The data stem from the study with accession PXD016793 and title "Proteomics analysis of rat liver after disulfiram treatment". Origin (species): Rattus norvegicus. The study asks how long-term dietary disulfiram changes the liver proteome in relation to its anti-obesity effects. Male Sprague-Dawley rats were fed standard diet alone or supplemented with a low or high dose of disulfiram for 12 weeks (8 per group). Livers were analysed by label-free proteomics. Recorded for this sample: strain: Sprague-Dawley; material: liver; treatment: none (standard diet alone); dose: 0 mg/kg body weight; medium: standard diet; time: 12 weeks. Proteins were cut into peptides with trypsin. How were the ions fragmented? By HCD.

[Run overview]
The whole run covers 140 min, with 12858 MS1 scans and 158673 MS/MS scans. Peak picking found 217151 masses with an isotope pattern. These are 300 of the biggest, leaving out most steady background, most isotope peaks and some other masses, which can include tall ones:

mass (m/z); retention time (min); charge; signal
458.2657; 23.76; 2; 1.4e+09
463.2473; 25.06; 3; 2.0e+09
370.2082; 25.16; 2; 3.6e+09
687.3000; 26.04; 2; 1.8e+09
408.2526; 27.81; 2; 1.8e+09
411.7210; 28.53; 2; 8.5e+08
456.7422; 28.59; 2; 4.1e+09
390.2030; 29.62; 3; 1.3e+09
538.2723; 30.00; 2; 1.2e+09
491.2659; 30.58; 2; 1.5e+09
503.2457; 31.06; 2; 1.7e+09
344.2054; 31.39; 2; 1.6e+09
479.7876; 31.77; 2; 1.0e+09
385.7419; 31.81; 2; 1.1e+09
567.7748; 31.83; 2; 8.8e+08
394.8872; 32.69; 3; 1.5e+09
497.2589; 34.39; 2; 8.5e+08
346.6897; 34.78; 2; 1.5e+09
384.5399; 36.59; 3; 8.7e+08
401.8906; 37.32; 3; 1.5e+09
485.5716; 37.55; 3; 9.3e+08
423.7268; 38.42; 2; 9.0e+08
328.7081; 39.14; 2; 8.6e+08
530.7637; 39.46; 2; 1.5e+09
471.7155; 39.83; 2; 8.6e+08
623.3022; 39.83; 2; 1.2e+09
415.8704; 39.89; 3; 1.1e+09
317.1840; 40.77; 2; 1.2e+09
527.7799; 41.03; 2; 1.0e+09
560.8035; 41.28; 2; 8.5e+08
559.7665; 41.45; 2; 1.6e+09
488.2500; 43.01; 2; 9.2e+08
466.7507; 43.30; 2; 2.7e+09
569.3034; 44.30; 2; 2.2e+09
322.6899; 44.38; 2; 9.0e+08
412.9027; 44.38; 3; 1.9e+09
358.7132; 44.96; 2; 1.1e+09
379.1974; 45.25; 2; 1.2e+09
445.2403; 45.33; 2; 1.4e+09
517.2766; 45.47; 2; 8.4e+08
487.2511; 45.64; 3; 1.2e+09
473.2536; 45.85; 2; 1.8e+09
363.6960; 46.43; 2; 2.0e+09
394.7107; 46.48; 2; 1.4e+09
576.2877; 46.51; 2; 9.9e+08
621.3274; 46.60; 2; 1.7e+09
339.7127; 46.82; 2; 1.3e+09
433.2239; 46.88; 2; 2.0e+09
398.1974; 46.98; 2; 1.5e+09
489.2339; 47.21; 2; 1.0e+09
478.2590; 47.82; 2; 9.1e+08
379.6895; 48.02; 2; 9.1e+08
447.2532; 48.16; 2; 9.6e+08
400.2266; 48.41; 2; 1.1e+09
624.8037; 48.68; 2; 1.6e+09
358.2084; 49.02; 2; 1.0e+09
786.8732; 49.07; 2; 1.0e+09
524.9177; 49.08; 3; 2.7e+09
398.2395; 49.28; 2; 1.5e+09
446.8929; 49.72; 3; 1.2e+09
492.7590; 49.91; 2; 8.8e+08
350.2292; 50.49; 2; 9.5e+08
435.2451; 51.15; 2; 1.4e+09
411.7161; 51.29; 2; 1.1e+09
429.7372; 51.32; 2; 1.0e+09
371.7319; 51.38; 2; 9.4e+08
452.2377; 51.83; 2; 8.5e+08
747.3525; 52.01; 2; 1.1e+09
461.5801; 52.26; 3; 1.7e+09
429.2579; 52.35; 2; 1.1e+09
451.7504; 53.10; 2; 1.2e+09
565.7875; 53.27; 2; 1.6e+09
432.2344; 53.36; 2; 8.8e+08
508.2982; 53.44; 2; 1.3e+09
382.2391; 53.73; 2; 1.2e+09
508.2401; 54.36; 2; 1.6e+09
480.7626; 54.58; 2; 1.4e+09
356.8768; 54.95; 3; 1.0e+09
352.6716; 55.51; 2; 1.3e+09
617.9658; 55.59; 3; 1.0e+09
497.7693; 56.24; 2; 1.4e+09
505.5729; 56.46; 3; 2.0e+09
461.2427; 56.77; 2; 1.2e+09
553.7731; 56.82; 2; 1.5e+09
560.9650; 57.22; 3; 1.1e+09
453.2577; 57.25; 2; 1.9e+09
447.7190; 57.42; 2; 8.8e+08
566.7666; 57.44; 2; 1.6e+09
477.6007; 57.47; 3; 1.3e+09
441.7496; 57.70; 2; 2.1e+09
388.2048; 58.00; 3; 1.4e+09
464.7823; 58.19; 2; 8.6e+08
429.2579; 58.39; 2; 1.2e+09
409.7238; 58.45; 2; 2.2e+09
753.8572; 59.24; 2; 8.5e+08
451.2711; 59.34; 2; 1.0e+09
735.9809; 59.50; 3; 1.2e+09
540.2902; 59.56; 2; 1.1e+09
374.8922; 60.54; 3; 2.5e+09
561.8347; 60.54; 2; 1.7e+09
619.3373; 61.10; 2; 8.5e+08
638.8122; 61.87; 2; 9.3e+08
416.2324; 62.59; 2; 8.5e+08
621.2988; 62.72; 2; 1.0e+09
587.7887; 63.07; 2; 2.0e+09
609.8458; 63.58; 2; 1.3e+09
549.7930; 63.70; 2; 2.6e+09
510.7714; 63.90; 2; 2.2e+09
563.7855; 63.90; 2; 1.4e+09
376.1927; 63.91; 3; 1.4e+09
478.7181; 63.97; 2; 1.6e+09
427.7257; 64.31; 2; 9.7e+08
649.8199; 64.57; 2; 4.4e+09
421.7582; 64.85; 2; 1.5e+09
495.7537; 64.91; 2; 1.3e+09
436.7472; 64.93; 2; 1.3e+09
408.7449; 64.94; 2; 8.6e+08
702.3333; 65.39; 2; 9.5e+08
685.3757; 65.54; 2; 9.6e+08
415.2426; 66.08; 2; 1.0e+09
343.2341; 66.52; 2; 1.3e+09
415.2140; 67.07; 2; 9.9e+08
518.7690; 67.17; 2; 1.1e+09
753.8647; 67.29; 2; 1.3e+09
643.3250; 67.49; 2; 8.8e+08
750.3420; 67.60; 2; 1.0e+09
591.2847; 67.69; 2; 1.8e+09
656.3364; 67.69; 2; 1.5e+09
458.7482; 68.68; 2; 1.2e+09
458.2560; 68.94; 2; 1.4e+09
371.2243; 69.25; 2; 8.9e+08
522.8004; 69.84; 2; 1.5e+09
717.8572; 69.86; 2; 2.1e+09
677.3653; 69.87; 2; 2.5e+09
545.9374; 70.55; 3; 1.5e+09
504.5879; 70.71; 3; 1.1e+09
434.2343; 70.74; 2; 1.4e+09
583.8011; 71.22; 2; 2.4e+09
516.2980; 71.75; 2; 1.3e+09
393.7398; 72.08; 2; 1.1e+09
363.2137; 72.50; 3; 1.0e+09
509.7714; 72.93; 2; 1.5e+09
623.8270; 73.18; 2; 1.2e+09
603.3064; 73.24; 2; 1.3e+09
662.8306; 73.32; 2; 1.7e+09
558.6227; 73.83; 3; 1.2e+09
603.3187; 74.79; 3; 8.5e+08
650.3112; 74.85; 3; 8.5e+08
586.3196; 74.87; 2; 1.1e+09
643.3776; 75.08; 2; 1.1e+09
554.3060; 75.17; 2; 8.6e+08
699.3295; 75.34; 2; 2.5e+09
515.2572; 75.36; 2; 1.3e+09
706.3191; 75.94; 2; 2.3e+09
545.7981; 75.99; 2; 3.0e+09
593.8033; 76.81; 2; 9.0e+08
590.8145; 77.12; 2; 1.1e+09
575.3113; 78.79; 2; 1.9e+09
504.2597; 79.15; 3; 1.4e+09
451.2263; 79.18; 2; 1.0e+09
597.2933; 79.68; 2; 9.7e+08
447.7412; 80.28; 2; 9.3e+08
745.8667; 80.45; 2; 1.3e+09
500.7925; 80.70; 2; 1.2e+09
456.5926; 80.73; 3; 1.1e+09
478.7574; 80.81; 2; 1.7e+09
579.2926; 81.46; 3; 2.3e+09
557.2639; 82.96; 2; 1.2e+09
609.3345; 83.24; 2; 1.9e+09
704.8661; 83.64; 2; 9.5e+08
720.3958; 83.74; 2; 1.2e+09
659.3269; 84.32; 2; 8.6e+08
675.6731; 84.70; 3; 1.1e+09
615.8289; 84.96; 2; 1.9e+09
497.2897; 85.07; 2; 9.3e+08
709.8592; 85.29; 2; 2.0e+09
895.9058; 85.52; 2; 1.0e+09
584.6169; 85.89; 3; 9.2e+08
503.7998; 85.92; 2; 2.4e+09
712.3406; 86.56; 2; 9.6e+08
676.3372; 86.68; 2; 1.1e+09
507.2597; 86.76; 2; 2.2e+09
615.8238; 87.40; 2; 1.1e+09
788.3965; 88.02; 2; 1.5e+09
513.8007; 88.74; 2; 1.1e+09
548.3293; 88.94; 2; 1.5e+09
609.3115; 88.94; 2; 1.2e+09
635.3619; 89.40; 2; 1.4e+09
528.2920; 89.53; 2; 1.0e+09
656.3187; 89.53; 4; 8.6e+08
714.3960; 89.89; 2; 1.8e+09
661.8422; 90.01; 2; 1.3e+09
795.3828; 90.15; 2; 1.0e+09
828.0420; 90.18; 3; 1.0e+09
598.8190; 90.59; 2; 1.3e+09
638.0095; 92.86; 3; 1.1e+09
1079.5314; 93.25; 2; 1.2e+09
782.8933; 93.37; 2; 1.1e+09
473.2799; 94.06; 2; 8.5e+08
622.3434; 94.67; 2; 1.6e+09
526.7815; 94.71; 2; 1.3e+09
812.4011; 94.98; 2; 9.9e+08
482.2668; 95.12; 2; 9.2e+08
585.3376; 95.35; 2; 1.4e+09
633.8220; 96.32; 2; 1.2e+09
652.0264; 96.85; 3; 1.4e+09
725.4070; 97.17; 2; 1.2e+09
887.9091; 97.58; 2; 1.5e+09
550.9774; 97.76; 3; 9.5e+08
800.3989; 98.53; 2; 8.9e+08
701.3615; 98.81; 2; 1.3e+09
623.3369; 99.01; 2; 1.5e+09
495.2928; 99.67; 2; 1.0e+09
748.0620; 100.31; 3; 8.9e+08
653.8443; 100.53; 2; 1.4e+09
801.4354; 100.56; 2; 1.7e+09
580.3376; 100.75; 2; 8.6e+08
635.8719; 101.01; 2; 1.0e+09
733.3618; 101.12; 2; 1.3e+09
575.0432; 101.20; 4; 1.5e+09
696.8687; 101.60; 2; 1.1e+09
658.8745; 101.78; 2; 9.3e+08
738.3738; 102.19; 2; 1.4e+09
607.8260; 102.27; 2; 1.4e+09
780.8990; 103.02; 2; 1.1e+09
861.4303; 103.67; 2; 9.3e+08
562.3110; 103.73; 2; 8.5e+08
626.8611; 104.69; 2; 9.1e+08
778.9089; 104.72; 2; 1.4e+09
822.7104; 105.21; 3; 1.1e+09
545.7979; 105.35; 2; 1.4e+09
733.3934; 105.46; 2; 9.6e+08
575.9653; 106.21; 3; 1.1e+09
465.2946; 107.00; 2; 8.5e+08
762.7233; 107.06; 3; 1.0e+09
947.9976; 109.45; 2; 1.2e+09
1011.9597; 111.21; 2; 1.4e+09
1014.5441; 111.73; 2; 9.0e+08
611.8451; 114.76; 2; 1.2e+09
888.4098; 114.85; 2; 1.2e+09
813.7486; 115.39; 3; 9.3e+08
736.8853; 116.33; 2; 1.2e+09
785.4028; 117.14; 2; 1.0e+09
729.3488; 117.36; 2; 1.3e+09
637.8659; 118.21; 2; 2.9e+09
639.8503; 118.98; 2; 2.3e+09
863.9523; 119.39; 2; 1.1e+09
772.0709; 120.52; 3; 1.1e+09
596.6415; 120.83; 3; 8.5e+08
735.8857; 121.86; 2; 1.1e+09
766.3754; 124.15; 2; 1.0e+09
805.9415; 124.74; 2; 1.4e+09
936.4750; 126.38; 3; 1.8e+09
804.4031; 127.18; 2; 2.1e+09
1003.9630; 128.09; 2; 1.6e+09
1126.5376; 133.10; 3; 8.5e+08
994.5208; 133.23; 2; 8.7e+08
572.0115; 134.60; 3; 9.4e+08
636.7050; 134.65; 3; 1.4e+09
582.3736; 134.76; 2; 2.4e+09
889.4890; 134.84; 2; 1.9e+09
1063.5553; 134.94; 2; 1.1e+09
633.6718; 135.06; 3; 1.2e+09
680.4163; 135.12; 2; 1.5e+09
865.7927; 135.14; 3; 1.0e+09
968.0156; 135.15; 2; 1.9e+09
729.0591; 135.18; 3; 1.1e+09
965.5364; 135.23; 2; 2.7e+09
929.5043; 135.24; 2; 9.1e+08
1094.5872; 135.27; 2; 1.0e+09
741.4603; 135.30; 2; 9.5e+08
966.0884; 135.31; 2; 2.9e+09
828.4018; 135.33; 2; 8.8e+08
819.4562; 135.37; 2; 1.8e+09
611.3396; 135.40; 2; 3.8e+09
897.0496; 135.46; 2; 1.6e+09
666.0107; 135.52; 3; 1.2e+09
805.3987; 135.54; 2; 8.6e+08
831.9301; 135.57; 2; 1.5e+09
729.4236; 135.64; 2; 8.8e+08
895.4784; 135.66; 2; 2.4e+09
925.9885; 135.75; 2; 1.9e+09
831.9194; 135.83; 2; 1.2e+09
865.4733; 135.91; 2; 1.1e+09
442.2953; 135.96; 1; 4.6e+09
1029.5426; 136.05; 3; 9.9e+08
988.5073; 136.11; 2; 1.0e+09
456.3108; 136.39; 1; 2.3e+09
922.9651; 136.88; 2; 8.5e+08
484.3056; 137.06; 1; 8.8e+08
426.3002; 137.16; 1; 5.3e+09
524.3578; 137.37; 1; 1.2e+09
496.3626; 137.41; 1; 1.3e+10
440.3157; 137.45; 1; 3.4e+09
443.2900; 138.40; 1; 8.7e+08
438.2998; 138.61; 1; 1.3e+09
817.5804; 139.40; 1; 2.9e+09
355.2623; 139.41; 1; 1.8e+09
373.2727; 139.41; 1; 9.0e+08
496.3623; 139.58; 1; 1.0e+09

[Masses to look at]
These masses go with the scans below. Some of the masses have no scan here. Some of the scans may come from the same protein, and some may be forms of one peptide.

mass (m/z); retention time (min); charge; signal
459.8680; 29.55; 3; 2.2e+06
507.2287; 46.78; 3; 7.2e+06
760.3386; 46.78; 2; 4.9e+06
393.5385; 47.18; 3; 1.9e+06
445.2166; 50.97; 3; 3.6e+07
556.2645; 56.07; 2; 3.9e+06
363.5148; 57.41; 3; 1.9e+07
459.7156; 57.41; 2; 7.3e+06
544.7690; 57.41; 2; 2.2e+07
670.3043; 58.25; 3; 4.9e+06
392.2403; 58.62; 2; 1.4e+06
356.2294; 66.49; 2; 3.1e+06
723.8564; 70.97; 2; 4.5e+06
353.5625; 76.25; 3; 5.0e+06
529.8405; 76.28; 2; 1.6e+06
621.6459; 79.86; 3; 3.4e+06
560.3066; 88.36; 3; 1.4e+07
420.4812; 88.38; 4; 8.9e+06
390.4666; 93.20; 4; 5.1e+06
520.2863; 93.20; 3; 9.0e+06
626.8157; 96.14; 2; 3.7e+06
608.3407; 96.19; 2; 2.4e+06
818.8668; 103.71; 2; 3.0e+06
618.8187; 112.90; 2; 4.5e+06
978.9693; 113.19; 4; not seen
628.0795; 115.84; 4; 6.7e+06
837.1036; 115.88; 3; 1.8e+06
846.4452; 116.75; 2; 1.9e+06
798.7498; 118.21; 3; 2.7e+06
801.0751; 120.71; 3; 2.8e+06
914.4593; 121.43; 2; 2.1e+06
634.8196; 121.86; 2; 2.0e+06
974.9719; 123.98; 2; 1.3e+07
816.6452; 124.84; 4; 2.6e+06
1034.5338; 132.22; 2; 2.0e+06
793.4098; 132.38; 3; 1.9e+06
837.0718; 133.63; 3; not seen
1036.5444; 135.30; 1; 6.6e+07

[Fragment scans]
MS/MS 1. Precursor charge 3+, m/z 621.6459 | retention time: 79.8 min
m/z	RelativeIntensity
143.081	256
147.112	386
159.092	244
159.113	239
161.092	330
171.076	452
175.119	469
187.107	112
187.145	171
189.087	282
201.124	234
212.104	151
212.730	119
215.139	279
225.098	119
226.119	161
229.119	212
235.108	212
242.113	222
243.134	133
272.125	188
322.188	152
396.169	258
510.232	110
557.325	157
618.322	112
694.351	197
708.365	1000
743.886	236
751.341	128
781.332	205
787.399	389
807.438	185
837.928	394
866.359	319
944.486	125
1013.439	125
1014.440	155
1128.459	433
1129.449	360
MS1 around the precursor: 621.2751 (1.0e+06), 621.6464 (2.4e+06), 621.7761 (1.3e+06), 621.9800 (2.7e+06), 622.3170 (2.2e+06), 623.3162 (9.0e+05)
Peak identities: {"y1 +R": 175.119, "y11^2+": 708.365, "y12^2+ +A": 743.886, "y13^2+ +S": 787.399, "y14^2+ +T": 837.928, "b2 +ST": 189.087, "b2-H2O": 171.076, "b3-H2O": 272.125, "a2": 161.092}
Rank 1: STTSAPEEEILNRYPR (prob. 0.90)

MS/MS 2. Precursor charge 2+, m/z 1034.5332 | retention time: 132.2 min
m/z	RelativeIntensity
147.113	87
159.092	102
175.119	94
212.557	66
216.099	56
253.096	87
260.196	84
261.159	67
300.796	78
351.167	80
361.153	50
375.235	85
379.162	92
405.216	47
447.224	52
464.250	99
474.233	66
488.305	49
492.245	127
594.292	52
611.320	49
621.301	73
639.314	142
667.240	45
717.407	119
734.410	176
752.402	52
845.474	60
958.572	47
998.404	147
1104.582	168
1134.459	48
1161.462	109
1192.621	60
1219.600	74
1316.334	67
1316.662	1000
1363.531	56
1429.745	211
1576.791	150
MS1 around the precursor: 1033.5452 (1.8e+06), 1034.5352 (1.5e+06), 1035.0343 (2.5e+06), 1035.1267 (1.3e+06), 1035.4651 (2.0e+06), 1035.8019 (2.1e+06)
Peak identities: {"y1 +R": 175.119, "y3 +SL": 375.235, "y10": 1104.582, "y11 +D": 1219.600, "y12 +P": 1316.662, "y13 +L": 1429.745, "b3 +SGA": 216.099, "b4 +Y": 379.162, "b5 +L": 492.245, "b6 +F": 639.314, "b7 +L": 752.402, "b4-H2O": 361.153, "b5-H2O": 474.233, "b6-H2O": 621.301, "a4": 351.167, "a5": 464.250, "a6": 611.320, "LF internal": 261.159, "GAYL internal": 405.216, "PYVS internal": 447.224}
Rank 1: SGAYLFLPDGQGQPYVSLR (prob. 0.99)

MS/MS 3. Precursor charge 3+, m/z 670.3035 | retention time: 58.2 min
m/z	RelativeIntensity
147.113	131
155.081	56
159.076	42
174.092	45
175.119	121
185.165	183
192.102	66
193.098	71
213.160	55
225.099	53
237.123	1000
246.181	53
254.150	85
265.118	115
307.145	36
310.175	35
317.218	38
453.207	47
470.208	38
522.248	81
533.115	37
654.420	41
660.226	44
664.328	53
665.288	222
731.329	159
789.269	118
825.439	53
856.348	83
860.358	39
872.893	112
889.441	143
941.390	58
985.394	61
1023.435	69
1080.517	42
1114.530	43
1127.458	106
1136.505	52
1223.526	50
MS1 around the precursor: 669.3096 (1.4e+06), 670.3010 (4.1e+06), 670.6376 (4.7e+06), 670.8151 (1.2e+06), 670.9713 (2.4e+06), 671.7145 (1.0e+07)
Peak identities: {"y1 +K": 147.113, "y2 +V": 246.181, "y3 +A": 317.218, "y6 +EM(+15.99)A": 664.328, "y8 +PQ": 889.441, "y10 +SC(+57.02)": 1136.505, "y11 +S": 1223.526, "y16^2+": 872.893, "b2 +TY": 265.118, "y8-CH4SO": 825.439, "a2": 237.123, "PG internal": 155.081, "HS internal": 225.099, "PGV internal": 254.150, "PGVMH internal": 522.248}
Rank 1: TYPGVMHSSC(+57.02)PQEM(+15.99)AAVK (prob. 0.90)

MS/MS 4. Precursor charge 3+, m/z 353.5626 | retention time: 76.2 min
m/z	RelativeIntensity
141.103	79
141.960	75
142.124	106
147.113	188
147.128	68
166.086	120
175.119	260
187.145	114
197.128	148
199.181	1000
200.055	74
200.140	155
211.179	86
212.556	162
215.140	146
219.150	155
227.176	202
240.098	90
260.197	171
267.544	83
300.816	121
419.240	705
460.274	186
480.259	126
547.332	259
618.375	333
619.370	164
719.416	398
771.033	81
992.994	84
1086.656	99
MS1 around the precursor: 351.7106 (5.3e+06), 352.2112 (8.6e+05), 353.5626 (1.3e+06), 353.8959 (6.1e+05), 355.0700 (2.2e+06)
Peak identities: {"y1 +R": 175.119, "y3 +PF": 419.240, "y4 +K": 547.332, "y5 +A": 618.375, "y6 +T": 719.416, "b2 +II": 227.176, "a2": 199.181, "LT-CO internal": 187.145, "LT-H2O internal": 197.128, "AK internal": 200.140, "LT internal": 215.140}
Rank 1: IILTAKPFR (prob. 0.99)

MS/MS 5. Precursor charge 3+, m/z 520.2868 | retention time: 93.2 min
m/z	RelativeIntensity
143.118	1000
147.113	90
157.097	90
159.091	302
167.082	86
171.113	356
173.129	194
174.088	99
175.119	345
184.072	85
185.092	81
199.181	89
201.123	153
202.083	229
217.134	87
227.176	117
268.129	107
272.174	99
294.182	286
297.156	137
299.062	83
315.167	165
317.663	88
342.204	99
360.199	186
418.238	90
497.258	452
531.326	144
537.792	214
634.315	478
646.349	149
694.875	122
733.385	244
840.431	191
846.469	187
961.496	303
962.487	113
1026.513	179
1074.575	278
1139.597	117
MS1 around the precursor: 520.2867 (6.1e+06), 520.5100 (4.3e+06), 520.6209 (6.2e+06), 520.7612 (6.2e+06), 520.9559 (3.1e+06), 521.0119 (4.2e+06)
Peak identities: {"y1 +R": 175.119, "y3 +AN": 360.199, "y4 +H": 497.258, "y5 +H": 634.315, "y5^2+": 317.663, "y6 +V": 733.385, "y7 +L": 846.469, "y8 +D": 961.496, "y9 +L": 1074.575, "y9^2+": 537.792, "y12^2+ +NSI": 694.875, "b2 +AV": 171.113, "b3-NH3": 268.129, "a2": 143.118, "SI-CO internal": 173.129, "NS-CO internal": 174.088, "NS-H2O internal": 184.072, "IL-CO internal": 199.181, "SI internal": 201.123, "NS internal": 202.083, "IL internal": 227.176, "NSI-H2O internal": 297.156, "NSI internal": 315.167, "ILD internal": 342.204}
Rank 1: AVNSILDLVHHANR (prob. 0.99)
Apparently also in the isolation window: FPSTPSHWLWGHDLKDR (4+), giving y3 418.238, y4 531.326, y5 646.349, y7 840.431, y8 1026.513, y9 1139.597

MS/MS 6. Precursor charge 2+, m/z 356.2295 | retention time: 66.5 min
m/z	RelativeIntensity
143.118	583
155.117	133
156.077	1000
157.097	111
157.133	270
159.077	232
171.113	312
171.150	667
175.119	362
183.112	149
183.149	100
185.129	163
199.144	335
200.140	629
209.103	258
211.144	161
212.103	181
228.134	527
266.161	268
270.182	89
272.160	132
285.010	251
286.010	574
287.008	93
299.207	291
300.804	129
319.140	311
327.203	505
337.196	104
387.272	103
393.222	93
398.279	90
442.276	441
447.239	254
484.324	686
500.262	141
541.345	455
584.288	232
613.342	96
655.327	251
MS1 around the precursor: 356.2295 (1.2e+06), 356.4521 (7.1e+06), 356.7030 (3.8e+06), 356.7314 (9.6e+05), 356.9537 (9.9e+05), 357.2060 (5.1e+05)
Peak identities: {"y1 +R": 175.119, "y4 +GPL": 442.276, "y5 +V": 541.345, "b2 +GL": 171.113, "b3 +V": 270.182, "b4 +G": 327.203, "a2": 143.118, "a4": 299.207}
Rank 1: GLVGPLR (prob. 0.85)

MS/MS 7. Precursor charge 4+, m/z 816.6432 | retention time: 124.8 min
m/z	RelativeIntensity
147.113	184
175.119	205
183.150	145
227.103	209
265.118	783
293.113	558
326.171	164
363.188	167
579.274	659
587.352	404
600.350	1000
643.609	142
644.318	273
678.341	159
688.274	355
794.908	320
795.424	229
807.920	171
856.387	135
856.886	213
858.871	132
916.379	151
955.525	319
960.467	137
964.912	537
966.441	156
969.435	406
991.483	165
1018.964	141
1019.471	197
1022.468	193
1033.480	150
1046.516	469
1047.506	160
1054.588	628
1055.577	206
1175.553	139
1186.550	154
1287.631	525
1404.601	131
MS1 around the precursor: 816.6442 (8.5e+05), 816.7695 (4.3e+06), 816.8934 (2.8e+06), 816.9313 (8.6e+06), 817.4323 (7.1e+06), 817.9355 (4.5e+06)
Peak identities: {"y1 +K": 147.113, "y5": 600.350, "y11": 1287.631, "y11^2+": 644.318, "b2 +YE": 293.113, "b11": 1404.601, "y14-H2O^2+": 807.920, "a2": 265.118}
Rank 1: YEADEWDREPLQVFVVPHSHNDPGWLK (prob. 0.60)

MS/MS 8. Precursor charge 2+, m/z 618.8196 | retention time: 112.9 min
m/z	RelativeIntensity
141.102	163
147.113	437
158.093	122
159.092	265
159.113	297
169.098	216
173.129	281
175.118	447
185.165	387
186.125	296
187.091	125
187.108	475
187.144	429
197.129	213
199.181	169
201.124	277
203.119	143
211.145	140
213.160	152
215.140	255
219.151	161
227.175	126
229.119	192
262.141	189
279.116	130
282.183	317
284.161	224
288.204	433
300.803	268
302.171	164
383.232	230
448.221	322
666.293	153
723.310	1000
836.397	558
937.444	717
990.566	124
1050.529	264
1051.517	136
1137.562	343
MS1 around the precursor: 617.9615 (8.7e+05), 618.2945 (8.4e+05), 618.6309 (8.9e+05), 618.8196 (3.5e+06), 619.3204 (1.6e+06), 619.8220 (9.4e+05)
Peak identities: {"y1 +K": 147.113, "y2 +D": 262.141, "y3 +W": 448.221, "y5 +SM": 666.293, "y6 +G": 723.310, "y7 +L": 836.397, "y8 +T": 937.444, "y9 +L": 1050.529, "y10 +S": 1137.562, "b2 +VS": 187.108, "b2-H2O": 169.098, "b3-H2O": 282.183, "b4-H2O": 383.232, "a2": 159.113, "SL-CO internal": 173.129, "LT-CO internal": 187.144, "LT-H2O internal": 197.129, "SL internal": 201.124, "LT internal": 215.140, "SLT-H2O internal": 284.161, "SLT internal": 302.171, "imm(W)": 159.092}
Rank 1: VSLTLGSMWDK (prob. 0.99)

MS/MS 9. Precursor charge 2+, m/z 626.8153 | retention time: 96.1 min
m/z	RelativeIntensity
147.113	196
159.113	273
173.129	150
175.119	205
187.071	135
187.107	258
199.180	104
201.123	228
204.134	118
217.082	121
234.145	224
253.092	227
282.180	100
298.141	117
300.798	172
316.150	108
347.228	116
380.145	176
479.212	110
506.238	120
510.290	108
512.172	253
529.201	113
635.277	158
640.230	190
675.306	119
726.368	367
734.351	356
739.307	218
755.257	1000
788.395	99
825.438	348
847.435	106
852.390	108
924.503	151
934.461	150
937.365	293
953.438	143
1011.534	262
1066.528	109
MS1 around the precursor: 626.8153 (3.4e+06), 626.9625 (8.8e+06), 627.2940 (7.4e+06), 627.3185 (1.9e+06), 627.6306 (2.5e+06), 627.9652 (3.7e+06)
Relative to scan 8, this peptide measures about 15.99 Da heavier. The peaks in common include scan 8's b2 and y1. Moved by the same mass: that scan's y6 to 739.307, y7 to 852.390, y8 to 953.438, y9 to 1066.528.
Peak identities: {"y1 +K": 147.113, "y6": 739.307, "y7 +L": 852.390, "y8 +T": 953.438, "y9 +L": 1066.528, "b2 +VS": 187.107, "y6-CH4SO": 675.306, "y7-CH4SO": 788.395, "b3-H2O": 282.180, "a2": 159.113}
Rank 1: VSLTLGSM(+15.99)WDK (prob. 0.99)
Apparently also in the isolation window: EGMSIVEAMER (2+), giving y1 175.119, b2 187.071, y4 506.238, y5 635.277, y6 734.351, y7 847.435, y8 934.461

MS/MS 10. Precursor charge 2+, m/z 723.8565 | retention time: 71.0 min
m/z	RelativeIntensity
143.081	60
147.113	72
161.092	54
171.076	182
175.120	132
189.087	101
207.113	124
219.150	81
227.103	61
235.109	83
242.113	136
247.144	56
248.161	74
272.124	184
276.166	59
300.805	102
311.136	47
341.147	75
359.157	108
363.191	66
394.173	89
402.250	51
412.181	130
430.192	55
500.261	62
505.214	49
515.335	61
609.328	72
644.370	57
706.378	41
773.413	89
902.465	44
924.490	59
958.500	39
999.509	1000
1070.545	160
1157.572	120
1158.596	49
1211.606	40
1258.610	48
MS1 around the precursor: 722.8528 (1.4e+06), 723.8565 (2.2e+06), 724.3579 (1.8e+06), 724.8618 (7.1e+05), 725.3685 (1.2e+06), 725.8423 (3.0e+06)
Compared with scan 1, the neutral mass is about 416.22 Da lighter. Shared peaks include scan 1's b2 and y1. Moved by the same mass, divided by the ion's charge: that scan's y11^2+ to 500.261 (y8^2+ here).
Peak identities: {"y1 +R": 175.120, "y3 +LN": 402.250, "y4 +I": 515.335, "y5 +E": 644.370, "y6 +E": 773.413, "y7 +E": 902.465, "y8 +P": 999.509, "y8^2+": 500.261, "y9 +A": 1070.545, "y10 +S": 1157.572, "y11 +T": 1258.610, "b2 +ST": 189.087, "b2-H2O": 171.076, "b3-H2O": 272.124, "b4-H2O": 359.157, "b5-H2O": 430.192, "a2": 161.092, "PE internal": 227.103}
Rank 1: STTSAPEEEILNR (prob. 0.99)

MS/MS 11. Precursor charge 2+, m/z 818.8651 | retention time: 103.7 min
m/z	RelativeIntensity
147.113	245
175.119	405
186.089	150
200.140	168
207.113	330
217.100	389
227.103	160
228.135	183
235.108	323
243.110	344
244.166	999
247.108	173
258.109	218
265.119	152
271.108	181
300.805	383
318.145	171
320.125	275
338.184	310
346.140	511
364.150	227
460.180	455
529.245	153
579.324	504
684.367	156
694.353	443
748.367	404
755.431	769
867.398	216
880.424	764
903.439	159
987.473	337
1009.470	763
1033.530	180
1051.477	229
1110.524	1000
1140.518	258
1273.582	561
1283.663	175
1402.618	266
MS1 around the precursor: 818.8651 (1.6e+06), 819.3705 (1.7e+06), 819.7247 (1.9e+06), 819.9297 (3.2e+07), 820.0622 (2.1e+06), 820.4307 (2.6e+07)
Peak identities: {"y1 +R": 175.119, "y2 +Y": 338.184, "y4 +LQ": 579.324, "y5 +D": 694.353, "y6 +W": 880.424, "y7 +E": 1009.470, "y8 +T": 1110.524, "y9 +Y": 1273.582, "y10 +E": 1402.618, "b2 +FS": 235.108, "b3 +E": 364.150, "b2-H2O": 217.100, "b3-H2O": 346.140, "a2": 207.113, "YT-H2O internal": 247.108, "YT internal": 265.119}
Rank 1: FSEYTEWDLQYR (prob. 0.99)

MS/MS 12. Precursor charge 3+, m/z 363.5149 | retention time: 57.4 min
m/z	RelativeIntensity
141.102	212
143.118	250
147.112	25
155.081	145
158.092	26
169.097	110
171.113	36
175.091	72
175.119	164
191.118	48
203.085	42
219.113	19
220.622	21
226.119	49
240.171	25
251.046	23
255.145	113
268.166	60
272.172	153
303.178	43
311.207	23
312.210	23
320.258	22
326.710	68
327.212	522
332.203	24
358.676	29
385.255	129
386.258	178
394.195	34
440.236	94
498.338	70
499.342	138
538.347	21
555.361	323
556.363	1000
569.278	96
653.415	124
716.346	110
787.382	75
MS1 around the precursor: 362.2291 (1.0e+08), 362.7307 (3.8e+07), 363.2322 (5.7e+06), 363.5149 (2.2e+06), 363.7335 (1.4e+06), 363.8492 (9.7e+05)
Peak identities: {"y1 +R": 175.119, "y2 +Q": 303.178, "y3 +H": 440.236, "y3^2+": 220.622, "y4 +E": 569.278, "y5 +F": 716.346, "y5^2+": 358.676, "y6 +A": 787.382, "y6^2+": 394.195, "b2 +GL": 171.113, "y1-NH3": 158.092, "a2": 143.118}
Rank 1: GLMAFEHQR (prob. 0.99)

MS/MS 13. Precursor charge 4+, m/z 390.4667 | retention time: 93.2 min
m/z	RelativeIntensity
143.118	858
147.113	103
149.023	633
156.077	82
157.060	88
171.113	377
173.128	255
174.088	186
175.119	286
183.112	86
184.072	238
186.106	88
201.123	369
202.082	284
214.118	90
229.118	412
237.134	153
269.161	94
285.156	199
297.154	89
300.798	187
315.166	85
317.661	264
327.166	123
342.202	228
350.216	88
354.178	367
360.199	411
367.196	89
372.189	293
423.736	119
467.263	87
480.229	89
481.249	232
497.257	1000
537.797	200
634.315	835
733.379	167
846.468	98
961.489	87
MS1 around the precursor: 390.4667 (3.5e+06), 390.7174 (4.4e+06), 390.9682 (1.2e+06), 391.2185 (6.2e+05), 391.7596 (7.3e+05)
The same neutral mass as scan 5, at another charge and at about the same time. Recurring here: that scan's y3, y4, y5, y5^2+, y6, y7, y8 and y9^2+.
Peak identities: {"y1 +R": 175.119, "y3 +AN": 360.199, "y4 +H": 497.257, "y5 +H": 634.315, "y5^2+": 317.661, "y6 +V": 733.379, "y6^2+": 367.196, "y7 +L": 846.468, "y7^2+": 423.736, "y8 +D": 961.489, "y8^2+": 481.249, "y9^2+ +L": 537.797, "b2 +AV": 171.113, "b3 +N": 285.156, "b4 +S": 372.189, "y4-NH3": 480.229, "b4-H2O": 354.178, "b5-H2O": 467.263, "a2": 143.118, "SI-CO internal": 173.128, "NS-CO internal": 174.088, "SI-H2O internal": 183.112, "NS-H2O internal": 184.072, "SI internal": 201.123, "NS internal": 202.082, "VN internal": 214.118, "LD internal": 229.118, "VH internal": 237.134, "NSI-H2O internal": 297.154, "NSI internal": 315.166, "ILD internal": 342.202, "LVH internal": 350.216}
Rank 1: AVNSILDLVHHANR (prob. 0.99)

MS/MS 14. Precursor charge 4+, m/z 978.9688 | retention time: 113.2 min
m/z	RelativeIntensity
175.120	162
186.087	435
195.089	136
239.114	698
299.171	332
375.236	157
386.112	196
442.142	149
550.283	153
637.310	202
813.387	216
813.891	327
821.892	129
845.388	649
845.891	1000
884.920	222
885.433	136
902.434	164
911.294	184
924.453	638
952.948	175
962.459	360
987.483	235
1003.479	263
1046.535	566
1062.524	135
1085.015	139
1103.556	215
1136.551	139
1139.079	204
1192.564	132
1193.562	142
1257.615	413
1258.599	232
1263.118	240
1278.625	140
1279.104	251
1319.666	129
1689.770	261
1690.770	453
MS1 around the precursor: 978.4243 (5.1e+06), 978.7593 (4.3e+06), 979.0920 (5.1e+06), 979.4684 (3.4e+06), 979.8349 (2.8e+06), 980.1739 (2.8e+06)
Peak identities: {"y1 +R": 175.120, "y3 +SL": 375.236, "y8": 924.453, "y11 +YGI": 1257.615, "y15^2+": 885.433, "y17^2+ +PG": 962.459, "y19^2+ +SL": 1062.524, "y21^2+ +DF": 1193.562, "y23^2+ +GL": 1278.625, "b2 +TH": 239.114, "b16^2+": 821.892, "b24^2+": 1279.104, "b16-NH3^2+": 813.387, "b16-NH3^2+ M+1": 813.891}
Rank 1: THSDSKPYGPTSVGLDFSLPGM(+15.99)EHVYGIPEHADSLR (prob. 0.90)

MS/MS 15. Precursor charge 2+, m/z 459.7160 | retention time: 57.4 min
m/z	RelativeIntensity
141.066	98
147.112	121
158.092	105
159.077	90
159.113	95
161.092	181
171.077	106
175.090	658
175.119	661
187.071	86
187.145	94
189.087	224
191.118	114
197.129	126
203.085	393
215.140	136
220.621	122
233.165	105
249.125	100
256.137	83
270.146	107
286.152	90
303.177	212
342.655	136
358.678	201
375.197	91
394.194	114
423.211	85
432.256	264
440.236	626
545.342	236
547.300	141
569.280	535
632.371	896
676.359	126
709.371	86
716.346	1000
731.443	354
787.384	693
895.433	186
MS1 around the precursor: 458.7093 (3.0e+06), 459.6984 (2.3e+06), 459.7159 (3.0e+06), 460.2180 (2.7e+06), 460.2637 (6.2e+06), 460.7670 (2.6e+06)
Relative to scan 12, the neutral mass is about 170.11 Da lighter. The two peak together, so the shorter may have broken off the longer in the ion source. Recurring here: scan 12's y1, y2, y3, y4, y5, y5^2+, y6 and y6^2+.
Peak identities: {"y1 +R": 175.119, "y2 +Q": 303.177, "y3 +H": 440.236, "y4 +E": 569.280, "y5 +F": 716.346, "y5^2+": 358.678, "y6 +A": 787.384, "y6^2+": 394.194, "b2 +MA": 203.085, "y1-NH3": 158.092, "y2-NH3": 286.152, "y3-NH3": 423.211, "a2": 175.090}
Rank 1: MAFEHQR (prob. 0.99)

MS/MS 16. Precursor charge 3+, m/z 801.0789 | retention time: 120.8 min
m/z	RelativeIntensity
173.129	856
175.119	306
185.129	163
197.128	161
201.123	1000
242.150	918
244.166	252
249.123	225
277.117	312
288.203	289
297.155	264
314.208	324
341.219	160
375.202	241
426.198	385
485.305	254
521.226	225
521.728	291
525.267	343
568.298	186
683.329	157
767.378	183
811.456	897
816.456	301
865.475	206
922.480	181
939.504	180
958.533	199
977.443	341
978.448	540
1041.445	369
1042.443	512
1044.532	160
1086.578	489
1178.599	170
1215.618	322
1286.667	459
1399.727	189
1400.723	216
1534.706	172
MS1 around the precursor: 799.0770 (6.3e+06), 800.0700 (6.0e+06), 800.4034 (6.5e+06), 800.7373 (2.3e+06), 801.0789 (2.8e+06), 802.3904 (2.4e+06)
Peak identities: {"y1 +R": 175.119, "y2 +I": 288.203, "y7": 816.456}
Rank 1: LYHIQGIEGQSMEVSNIVDIR (prob. 0.60)
Apparently also in the isolation window: GAIVPAQEVPPPTVPM(+15.99)DYSWAR (3+), giving b3 242.150, b4 341.219, b9 865.475, y8 1041.445

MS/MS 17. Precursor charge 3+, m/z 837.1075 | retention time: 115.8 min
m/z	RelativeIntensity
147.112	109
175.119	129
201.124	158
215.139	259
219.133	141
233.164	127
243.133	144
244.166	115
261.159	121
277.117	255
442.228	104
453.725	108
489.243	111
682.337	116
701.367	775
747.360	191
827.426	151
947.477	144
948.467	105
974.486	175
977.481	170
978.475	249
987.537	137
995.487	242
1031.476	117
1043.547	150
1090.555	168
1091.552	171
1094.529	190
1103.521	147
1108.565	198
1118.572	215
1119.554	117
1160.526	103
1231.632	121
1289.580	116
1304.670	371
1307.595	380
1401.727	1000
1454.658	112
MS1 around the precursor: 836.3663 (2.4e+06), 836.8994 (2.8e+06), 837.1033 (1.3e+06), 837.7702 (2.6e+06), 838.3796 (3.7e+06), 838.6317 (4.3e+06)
Peak identities: {"y1 +R": 175.119, "y6": 747.360, "y8 +SL": 947.477, "y9 +F": 1094.529, "y11 +PL": 1304.670, "y12 +P": 1401.727, "y12^2+": 701.367, "y19^2+": 1043.547, "b10": 995.487, "b11 +L": 1108.565, "b9-H2O^2+": 453.725, "b10-H2O": 977.481, "b10-NH3": 978.475, "b10-H2O^2+": 489.243, "b11-H2O": 1090.555, "b11-NH3": 1091.552, "SL internal": 201.124, "LT internal": 215.139, "LF-CO internal": 233.164, "LF internal": 261.159}
Rank 1: QHASLTGTQALPPLFSLGYHQSR (prob. 0.90)

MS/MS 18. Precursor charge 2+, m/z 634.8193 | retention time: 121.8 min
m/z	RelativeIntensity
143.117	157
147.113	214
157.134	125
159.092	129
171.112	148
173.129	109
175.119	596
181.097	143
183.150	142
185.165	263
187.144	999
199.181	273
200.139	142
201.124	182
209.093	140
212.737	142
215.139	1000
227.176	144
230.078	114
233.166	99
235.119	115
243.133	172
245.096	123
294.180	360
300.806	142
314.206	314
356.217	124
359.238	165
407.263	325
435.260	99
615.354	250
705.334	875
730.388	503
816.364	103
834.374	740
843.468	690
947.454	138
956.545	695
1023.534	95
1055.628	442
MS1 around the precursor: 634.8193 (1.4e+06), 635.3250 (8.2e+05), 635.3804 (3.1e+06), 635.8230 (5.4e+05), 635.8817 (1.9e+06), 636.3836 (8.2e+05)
Peak identities: {"y1 +R": 175.119, "y3 +AL": 359.238, "y6 +AC(+57.02)D": 705.334, "y7 +E": 834.374, "y8 +L": 947.454, "b2 +(-17.03)-QP": 209.093, "b4 +LL": 435.260, "y7-H2O": 816.364, "a2": 181.097, "a3": 294.180, "a4": 407.263, "LLE internal": 356.217}
Rank 1: (-17.03)-QPLLEAC(+57.02)DALR (prob. 0.99)

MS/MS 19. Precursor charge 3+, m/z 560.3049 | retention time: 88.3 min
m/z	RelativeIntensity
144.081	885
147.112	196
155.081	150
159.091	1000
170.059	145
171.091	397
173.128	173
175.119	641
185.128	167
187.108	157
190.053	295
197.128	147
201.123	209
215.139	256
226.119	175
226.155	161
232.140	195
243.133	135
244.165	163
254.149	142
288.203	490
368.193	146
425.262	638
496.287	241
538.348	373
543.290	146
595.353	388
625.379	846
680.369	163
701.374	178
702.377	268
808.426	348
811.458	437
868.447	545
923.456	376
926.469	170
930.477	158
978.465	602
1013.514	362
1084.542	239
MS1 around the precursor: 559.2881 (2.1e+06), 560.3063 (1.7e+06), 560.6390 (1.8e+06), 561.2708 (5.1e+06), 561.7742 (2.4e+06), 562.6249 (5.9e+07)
Peak identities: {"y1 +R": 175.119, "y2 +L": 288.203, "y3 +H": 425.262, "y4 +I": 538.348, "y5 +S": 625.379, "y6 +W": 811.458, "y8 +SD": 1013.514, "y9 +A": 1084.542, "b2 +KP": 226.155, "b5 +GVN": 496.287, "b6 +V": 595.353, "b9 +ASD": 868.447, "PG internal": 155.081, "SI-CO internal": 173.128, "SI internal": 201.123, "PGV internal": 254.149, "PGVN internal": 368.193, "imm(W)": 159.091}
Rank 1: KPGVNVASDWSIHLR (prob. 0.99)

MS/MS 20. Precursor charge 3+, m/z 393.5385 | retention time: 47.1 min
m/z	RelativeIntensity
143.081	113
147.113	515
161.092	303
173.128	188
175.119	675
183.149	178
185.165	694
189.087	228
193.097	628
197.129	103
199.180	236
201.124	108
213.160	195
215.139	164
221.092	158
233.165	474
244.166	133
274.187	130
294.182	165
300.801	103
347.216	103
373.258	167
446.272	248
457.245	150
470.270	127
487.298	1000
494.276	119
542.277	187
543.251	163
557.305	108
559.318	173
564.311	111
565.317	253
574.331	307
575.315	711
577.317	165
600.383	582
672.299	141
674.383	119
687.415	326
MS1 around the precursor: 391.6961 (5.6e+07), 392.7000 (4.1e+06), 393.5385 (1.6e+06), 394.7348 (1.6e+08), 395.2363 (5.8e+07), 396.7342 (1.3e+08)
Peak identities: {"y1 +K": 147.113, "y2 +F": 294.182, "y3 +Y": 457.245, "b4": 494.276, "b3-H2O": 347.216}
Rank 1: HKVEPMYFK (prob. 0.90)

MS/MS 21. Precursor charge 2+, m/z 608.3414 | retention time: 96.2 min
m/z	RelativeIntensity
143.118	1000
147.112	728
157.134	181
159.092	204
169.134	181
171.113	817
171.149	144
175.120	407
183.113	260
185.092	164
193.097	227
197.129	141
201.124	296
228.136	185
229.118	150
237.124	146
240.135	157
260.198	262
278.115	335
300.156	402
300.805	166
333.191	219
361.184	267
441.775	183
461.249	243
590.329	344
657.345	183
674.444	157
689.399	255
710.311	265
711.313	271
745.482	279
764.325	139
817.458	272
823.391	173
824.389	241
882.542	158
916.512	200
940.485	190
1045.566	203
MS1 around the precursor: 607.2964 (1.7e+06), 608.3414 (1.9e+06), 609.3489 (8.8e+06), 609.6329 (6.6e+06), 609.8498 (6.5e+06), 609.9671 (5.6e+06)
Peak identities: {"y1 +K": 147.112, "y2 +W": 333.191, "y5 +SAV": 590.329, "y6 +V": 689.399, "y7 +Q": 817.458, "y8 +V": 916.512, "y9 +E": 1045.566, "b2 +AV": 171.113, "b3 +E": 300.156, "a2": 143.118, "VE-CO internal": 201.124, "VQ internal": 228.136, "VE internal": 229.118, "imm(W)": 159.092}
Rank 1: AVEVQVSAVWK (prob. 0.99)

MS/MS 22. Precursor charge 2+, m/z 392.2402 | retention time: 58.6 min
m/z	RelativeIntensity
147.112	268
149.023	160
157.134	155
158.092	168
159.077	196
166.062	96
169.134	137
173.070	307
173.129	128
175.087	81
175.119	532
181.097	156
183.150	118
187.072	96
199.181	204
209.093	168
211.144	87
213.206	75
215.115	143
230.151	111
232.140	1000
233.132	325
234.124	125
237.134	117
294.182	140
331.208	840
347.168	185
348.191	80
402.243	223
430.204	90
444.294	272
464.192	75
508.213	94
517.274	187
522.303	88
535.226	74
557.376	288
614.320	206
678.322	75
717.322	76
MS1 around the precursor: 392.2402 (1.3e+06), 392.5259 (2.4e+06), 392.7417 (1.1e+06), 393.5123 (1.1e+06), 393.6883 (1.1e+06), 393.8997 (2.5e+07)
Peak identities: {"y1 +R": 175.119, "y2 +G": 232.140, "y3 +V": 331.208, "y4 +I": 444.294, "y5 +L": 557.376, "y1-NH3": 158.092, "y2-NH3": 215.115, "b2-H2O": 209.093, "PL-CO internal": 183.150, "PL internal": 211.144}
Rank 1: EPLIVGR (prob. 0.95)

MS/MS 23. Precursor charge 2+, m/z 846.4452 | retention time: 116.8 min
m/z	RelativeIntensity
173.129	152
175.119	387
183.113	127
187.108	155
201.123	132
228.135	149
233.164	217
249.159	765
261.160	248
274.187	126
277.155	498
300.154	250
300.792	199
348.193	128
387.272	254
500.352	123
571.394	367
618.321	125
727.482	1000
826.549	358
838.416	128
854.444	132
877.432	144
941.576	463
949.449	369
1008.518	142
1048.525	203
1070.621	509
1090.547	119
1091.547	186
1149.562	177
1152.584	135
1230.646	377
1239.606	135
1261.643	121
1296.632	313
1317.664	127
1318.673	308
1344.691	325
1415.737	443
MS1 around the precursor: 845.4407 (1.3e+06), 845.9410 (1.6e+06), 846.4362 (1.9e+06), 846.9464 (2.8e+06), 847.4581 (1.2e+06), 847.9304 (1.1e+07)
Peak identities: {"y1 +R": 175.119, "y2 +V": 274.187, "y3 +L": 387.272, "y4 +I": 500.352, "y5 +A": 571.394, "y7 +GV": 727.482, "y8 +V": 826.549, "y9 +D": 941.576, "y10 +E": 1070.621, "y11 +C(+57.02)": 1230.646, "y12 +N": 1344.691, "y13 +A": 1415.737, "b2 +LY": 277.155, "b3 +A": 348.193, "a2": 249.159, "GVA internal": 228.135}
Rank 1: LYANC(+57.02)EDVGVAILVR (prob. 0.99)

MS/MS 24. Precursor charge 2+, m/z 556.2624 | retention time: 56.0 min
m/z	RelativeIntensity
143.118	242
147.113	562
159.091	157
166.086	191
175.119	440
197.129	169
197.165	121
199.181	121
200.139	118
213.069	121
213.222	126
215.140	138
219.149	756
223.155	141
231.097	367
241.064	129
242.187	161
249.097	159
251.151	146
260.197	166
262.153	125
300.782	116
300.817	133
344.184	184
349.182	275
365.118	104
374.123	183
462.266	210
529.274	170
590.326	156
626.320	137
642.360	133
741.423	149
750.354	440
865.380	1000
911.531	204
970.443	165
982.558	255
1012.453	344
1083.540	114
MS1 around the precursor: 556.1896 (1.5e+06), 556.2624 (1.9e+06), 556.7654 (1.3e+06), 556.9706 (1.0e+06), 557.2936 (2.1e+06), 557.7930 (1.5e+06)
Peak identities: {"y1 +R": 175.119, "y2 +S": 262.153, "y3 +S": 349.182, "y4 +L": 462.266, "y5 +Q": 590.326, "y6 +C(+57.02)": 750.354, "y7 +D": 865.380, "y8 +F": 1012.453, "a2": 219.149}
Rank 1: VFDC(+57.02)QLSSR (prob. 0.99)

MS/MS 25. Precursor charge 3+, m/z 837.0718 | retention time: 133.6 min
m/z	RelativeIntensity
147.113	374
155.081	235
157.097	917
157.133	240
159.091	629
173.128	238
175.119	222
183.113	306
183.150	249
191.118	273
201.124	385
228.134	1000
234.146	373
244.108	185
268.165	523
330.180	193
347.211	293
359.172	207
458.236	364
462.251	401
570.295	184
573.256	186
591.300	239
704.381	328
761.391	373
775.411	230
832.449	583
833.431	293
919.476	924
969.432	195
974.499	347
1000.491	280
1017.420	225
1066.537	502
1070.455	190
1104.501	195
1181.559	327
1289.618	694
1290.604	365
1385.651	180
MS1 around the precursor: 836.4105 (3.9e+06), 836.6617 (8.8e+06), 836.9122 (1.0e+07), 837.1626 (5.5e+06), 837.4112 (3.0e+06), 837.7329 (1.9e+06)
Peak identities: no assignments
Rank 1: unknown

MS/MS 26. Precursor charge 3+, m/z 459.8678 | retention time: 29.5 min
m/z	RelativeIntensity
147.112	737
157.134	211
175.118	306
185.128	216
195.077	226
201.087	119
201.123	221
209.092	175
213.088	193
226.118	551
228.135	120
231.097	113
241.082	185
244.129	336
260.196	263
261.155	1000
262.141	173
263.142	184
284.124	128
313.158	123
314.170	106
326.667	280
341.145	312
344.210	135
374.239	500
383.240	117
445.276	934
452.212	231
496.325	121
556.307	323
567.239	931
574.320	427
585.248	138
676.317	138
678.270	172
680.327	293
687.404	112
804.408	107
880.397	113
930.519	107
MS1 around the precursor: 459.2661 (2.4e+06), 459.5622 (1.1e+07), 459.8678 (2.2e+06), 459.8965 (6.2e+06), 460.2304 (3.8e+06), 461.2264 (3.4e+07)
Peak identities: no assignments
Rank 1: not identified

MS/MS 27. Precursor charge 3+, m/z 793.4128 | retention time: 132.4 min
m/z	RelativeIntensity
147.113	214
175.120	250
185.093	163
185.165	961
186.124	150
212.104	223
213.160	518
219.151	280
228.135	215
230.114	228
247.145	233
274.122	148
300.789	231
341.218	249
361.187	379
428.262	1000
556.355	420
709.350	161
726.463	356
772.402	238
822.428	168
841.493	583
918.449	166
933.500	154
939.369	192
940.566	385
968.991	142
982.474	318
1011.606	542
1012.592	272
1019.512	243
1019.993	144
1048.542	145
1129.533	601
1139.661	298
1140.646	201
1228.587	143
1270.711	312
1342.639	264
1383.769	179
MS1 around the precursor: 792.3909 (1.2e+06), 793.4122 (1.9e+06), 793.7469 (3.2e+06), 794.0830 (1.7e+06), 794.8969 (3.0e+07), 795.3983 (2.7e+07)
Peak identities: {"y1 +R": 175.120, "y4 +PGV": 428.262, "y5 +K": 556.355, "y7 +AV": 726.463, "y8 +D": 841.493, "y9 +V": 940.566, "y10 +A": 1011.606, "y11 +Q": 1139.661, "y12 +M": 1270.711, "y13 +L": 1383.769, "y14^2+ +C(+57.02)": 772.402, "y16^2+ +YE": 918.449, "y17^2+ +T": 968.991, "y18^2+ +T": 1019.512, "b2 +LV": 213.160, "b3 +Q": 341.218, "a2": 185.165, "QT-H2O internal": 212.104, "VQ internal": 228.135, "QT internal": 230.114, "C(+57.02)L internal": 274.122}
Rank 1: LVQTTYEC(+57.02)LMQAVDAVKPGVR (prob. 0.99)

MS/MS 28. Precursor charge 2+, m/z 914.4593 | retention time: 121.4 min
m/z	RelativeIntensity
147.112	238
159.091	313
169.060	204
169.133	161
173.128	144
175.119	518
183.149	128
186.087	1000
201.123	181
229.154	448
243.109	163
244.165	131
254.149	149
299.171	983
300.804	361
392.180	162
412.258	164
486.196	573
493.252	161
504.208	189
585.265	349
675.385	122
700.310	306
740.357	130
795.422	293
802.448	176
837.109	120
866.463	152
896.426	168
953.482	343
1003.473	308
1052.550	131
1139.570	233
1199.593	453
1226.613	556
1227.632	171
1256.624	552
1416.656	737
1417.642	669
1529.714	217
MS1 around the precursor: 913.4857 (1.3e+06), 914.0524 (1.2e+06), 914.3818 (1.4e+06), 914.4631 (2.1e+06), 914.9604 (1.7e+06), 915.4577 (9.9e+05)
Peak identities: {"y1 +R": 175.119, "y8": 1003.473, "y10 +PV": 1199.593, "y11 +G": 1256.624, "y12 +C(+57.02)": 1416.656, "b2 +GQ": 186.087, "b3 +L": 299.171, "b4 +I": 412.258, "y12-NH3^2+": 700.310, "b2-NH3": 169.060, "GPV internal": 254.149, "imm(W)": 159.091}
Rank 1: GQLIC(+57.02)GPVGEDVLWER (prob. 0.90)

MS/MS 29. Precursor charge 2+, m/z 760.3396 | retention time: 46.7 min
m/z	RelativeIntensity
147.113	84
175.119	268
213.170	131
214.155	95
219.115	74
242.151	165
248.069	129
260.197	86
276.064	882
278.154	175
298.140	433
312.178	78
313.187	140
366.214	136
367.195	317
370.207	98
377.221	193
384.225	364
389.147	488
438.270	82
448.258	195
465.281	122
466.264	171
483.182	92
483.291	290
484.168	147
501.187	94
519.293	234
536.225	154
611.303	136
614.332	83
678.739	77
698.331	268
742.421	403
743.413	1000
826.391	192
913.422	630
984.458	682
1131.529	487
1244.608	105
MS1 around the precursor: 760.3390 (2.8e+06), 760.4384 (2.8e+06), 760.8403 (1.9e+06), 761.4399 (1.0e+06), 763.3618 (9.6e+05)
Peak identities: {"y1 +R": 175.119, "y2 +H": 312.178, "y5 +GNQ": 611.303, "y6 +S": 698.331, "y7 +Q": 826.391, "y8 +S": 913.422, "y9 +A": 984.458, "y10 +F": 1131.529, "y11 +L": 1244.608, "b2 +DC(+57.02)": 276.064, "b3 +L": 389.147, "a2": 248.069}
Rank 1: DC(+57.02)LFASQSGNQHR (prob. 0.99)

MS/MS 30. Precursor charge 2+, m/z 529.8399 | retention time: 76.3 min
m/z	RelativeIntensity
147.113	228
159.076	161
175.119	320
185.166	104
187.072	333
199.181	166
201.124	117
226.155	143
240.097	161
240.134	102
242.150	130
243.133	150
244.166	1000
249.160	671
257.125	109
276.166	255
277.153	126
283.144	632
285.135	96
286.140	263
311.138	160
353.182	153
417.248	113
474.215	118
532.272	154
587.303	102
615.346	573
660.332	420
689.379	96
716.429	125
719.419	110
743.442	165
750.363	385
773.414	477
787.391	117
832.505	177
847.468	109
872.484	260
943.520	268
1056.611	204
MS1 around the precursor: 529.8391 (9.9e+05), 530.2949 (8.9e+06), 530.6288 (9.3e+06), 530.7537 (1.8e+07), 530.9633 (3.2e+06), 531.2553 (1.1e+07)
Peak identities: {"y1 +R": 175.119, "y6": 719.419, "y7 +L": 832.505, "a2": 199.181}
Rank 1: IILTAKPFR (prob. 0.90)

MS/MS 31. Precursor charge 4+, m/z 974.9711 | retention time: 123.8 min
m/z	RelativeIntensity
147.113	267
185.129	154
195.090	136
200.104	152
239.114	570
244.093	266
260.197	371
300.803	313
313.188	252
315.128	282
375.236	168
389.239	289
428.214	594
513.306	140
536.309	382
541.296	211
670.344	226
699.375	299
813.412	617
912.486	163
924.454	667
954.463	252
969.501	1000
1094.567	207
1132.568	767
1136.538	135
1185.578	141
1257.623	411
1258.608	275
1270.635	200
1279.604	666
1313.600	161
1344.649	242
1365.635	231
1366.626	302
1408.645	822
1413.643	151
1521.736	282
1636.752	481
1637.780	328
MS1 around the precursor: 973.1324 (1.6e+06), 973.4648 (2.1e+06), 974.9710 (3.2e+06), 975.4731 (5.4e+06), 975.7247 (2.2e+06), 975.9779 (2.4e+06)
Against scan 14, the neutral mass is about 15.99 Da lighter. The peaks in common include scan 14's b2, y3, y8 and y11. Shifted by that mass, divided by the ion's charge: that scan's y17^2+ to 954.463, y21^2+ to 1185.578, y23^2+ to 1270.635.
Peak identities: {"y3 +SLR": 375.236, "y8": 924.454, "y10 +GI": 1094.567, "y11 +Y": 1257.623, "y17^2+": 954.463, "y21^2+": 1185.578, "y23^2+ +GL": 1270.635, "b2 +TH": 239.114, "b32^3+": 1136.538, "y12-NH3^2+": 670.344}
Rank 1: THSDSKPYGPTSVGLDFSLPGMEHVYGIPEHADSLR (prob. 0.90)
Apparently also in the isolation window: IAQDLEM(+15.99)YGVNYFEIK (2+), giving y1 147.113, b2 185.129, y2 260.197, b3 313.188, y3 389.239, b4 428.214, y4 536.309, b5 541.296, y5 699.375, y6 813.412, y7 912.486, y8 969.501, y9 1132.568, y10 1279.604, y11 1408.645, b12 1413.643, y12 1521.736, y13 1636.752

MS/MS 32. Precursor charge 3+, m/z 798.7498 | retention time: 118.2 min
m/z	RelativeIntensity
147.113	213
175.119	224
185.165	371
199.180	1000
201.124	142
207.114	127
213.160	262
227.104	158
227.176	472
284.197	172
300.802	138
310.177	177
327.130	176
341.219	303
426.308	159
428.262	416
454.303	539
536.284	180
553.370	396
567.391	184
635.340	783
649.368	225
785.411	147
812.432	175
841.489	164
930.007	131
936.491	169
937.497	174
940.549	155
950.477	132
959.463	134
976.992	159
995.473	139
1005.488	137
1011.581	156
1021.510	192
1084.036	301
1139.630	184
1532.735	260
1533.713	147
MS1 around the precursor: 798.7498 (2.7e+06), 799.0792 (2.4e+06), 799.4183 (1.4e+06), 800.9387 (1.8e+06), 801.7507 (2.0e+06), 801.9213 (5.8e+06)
Against scan 27, this peptide measures about 16.01 Da heavier. Recurring here: that scan's b2, b3, y1, y4, y8 and y9. Moved by the same mass, divided by the ion's charge: that scan's y17^2+ to 976.992.
Peak identities: {"y1 +R": 175.119, "y4 +PGV": 428.262, "y8": 841.489, "y9 +V": 940.549, "y17^2+": 976.992, "b2 +LV": 213.160, "b3 +Q": 341.219, "y12-NH3^2+": 635.340, "a2": 185.165}
Rank 1: LVQTTYEC(+57.02)LM(+15.99)QAVDAVKPGVR (prob. 0.90); LLGTSADVDIHHLASLDPEVYK as its M+1 isotope (prob. 0.05)
More than one sequence is compatible with the scan.

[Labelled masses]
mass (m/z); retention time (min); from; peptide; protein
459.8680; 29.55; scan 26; unknown; -
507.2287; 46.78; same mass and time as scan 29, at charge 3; DC(+57.02)LFASQSGNQHR; Man2a1
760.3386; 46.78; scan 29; DC(+57.02)LFASQSGNQHR; Man2a1
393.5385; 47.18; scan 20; HKVEPMYFK; Cygb
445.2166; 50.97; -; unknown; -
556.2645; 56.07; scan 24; VFDC(+57.02)QLSSR; Man2a1
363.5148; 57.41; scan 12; GLMAFEHQR; Ganab
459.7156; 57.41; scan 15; MAFEHQR; Ganab
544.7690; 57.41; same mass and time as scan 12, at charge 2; GLMAFEHQR; Ganab
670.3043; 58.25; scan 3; TYPGVMHSSC(+57.02)PQEM(+15.99)AAVK; Lypla2
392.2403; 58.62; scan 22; EPLIVGR; Cars2
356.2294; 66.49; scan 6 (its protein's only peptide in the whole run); GLVGPLR; Pex26 (rests on one peptide)
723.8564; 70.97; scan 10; STTSAPEEEILNR; Pawr
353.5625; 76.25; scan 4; IILTAKPFR; Ganab
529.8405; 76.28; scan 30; IILTAKPFR; Ganab
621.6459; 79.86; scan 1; STTSAPEEEILNRYPR; Pawr
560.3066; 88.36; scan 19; KPGVNVASDWSIHLR; Ganab
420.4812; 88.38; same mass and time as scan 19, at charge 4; KPGVNVASDWSIHLR; Ganab
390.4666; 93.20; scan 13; AVNSILDLVHHANR; Cars2
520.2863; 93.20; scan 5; AVNSILDLVHHANR; Cars2
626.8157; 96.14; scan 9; VSLTLGSM(+15.99)WDK; Ganab
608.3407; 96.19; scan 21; AVEVQVSAVWK; Man2a1
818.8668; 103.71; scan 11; FSEYTEWDLQYR; Man2a1
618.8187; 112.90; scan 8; VSLTLGSMWDK; Ganab
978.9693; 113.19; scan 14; THSDSKPYGPTSVGLDFSLPGM(+15.99)EHVYGIPEHADSLR; Ganab
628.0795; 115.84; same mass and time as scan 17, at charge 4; QHASLTGTQALPPLFSLGYHQSR; Ganab
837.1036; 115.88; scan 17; QHASLTGTQALPPLFSLGYHQSR; Ganab
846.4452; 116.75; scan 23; LYANC(+57.02)EDVGVAILVR; Cygb
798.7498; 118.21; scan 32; LVQTTYEC(+57.02)LM(+15.99)QAVDAVKPGVR; Metap1
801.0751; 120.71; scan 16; LYHIQGIEGQSMEVSNIVDIR (uncertain); Man2a1, if the peptide is right
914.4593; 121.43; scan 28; GQLIC(+57.02)GPVGEDVLWER; Cars2
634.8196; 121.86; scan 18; (-17.03)-QPLLEAC(+57.02)DALR; Cars2
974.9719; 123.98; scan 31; THSDSKPYGPTSVGLDFSLPGMEHVYGIPEHADSLR; Ganab
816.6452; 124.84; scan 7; YEADEWDREPLQVFVVPHSHNDPGWLK (uncertain); Man2a1, if the peptide is right
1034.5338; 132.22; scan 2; SGAYLFLPDGQGQPYVSLR; Man2a1
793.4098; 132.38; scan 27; LVQTTYEC(+57.02)LMQAVDAVKPGVR; Metap1
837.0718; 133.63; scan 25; unknown; -
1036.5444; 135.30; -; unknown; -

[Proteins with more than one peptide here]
- Scans 1 and 10: 2 peptides of Pro-apoptotic WT1 regulator (Pawr, A0ABK0M1Z1). These scans cover residues 291-306 of its 403 residues.
- Scans 2, 11, 21, 24 and 29: 5 peptides of Alpha-mannosidase 2 (Man2a1, P28494). These scans cover residues 114-126, 428-439, 682-692, 806-824 and 1078-1086 of its 1148 residues. Scans 7 and 16 may belong here too.
- Scans 4, 8, 9, 12, 14, 15, 17, 19, 30 and 31: 7 peptides of Glucosidase II alpha subunit (Ganab, D3ZAN3). These scans cover residues 149-157, 174-182, 192-202, 254-289, 400-422 and 952-966 of its 966 residues.
- Scans 5, 13, 18, 22 and 28: 4 peptides of cysteine--tRNA ligase (Cars2, A0A8I5ZXZ9). These scans cover residues 122-128, 442-457, 478-491 and 579-589 of its 626 residues.
- Scans 20 and 23: 2 peptides of Cytoglobin (Cygb, Q921A4). These scans cover residues 34-48 and 117-125 of its 190 residues.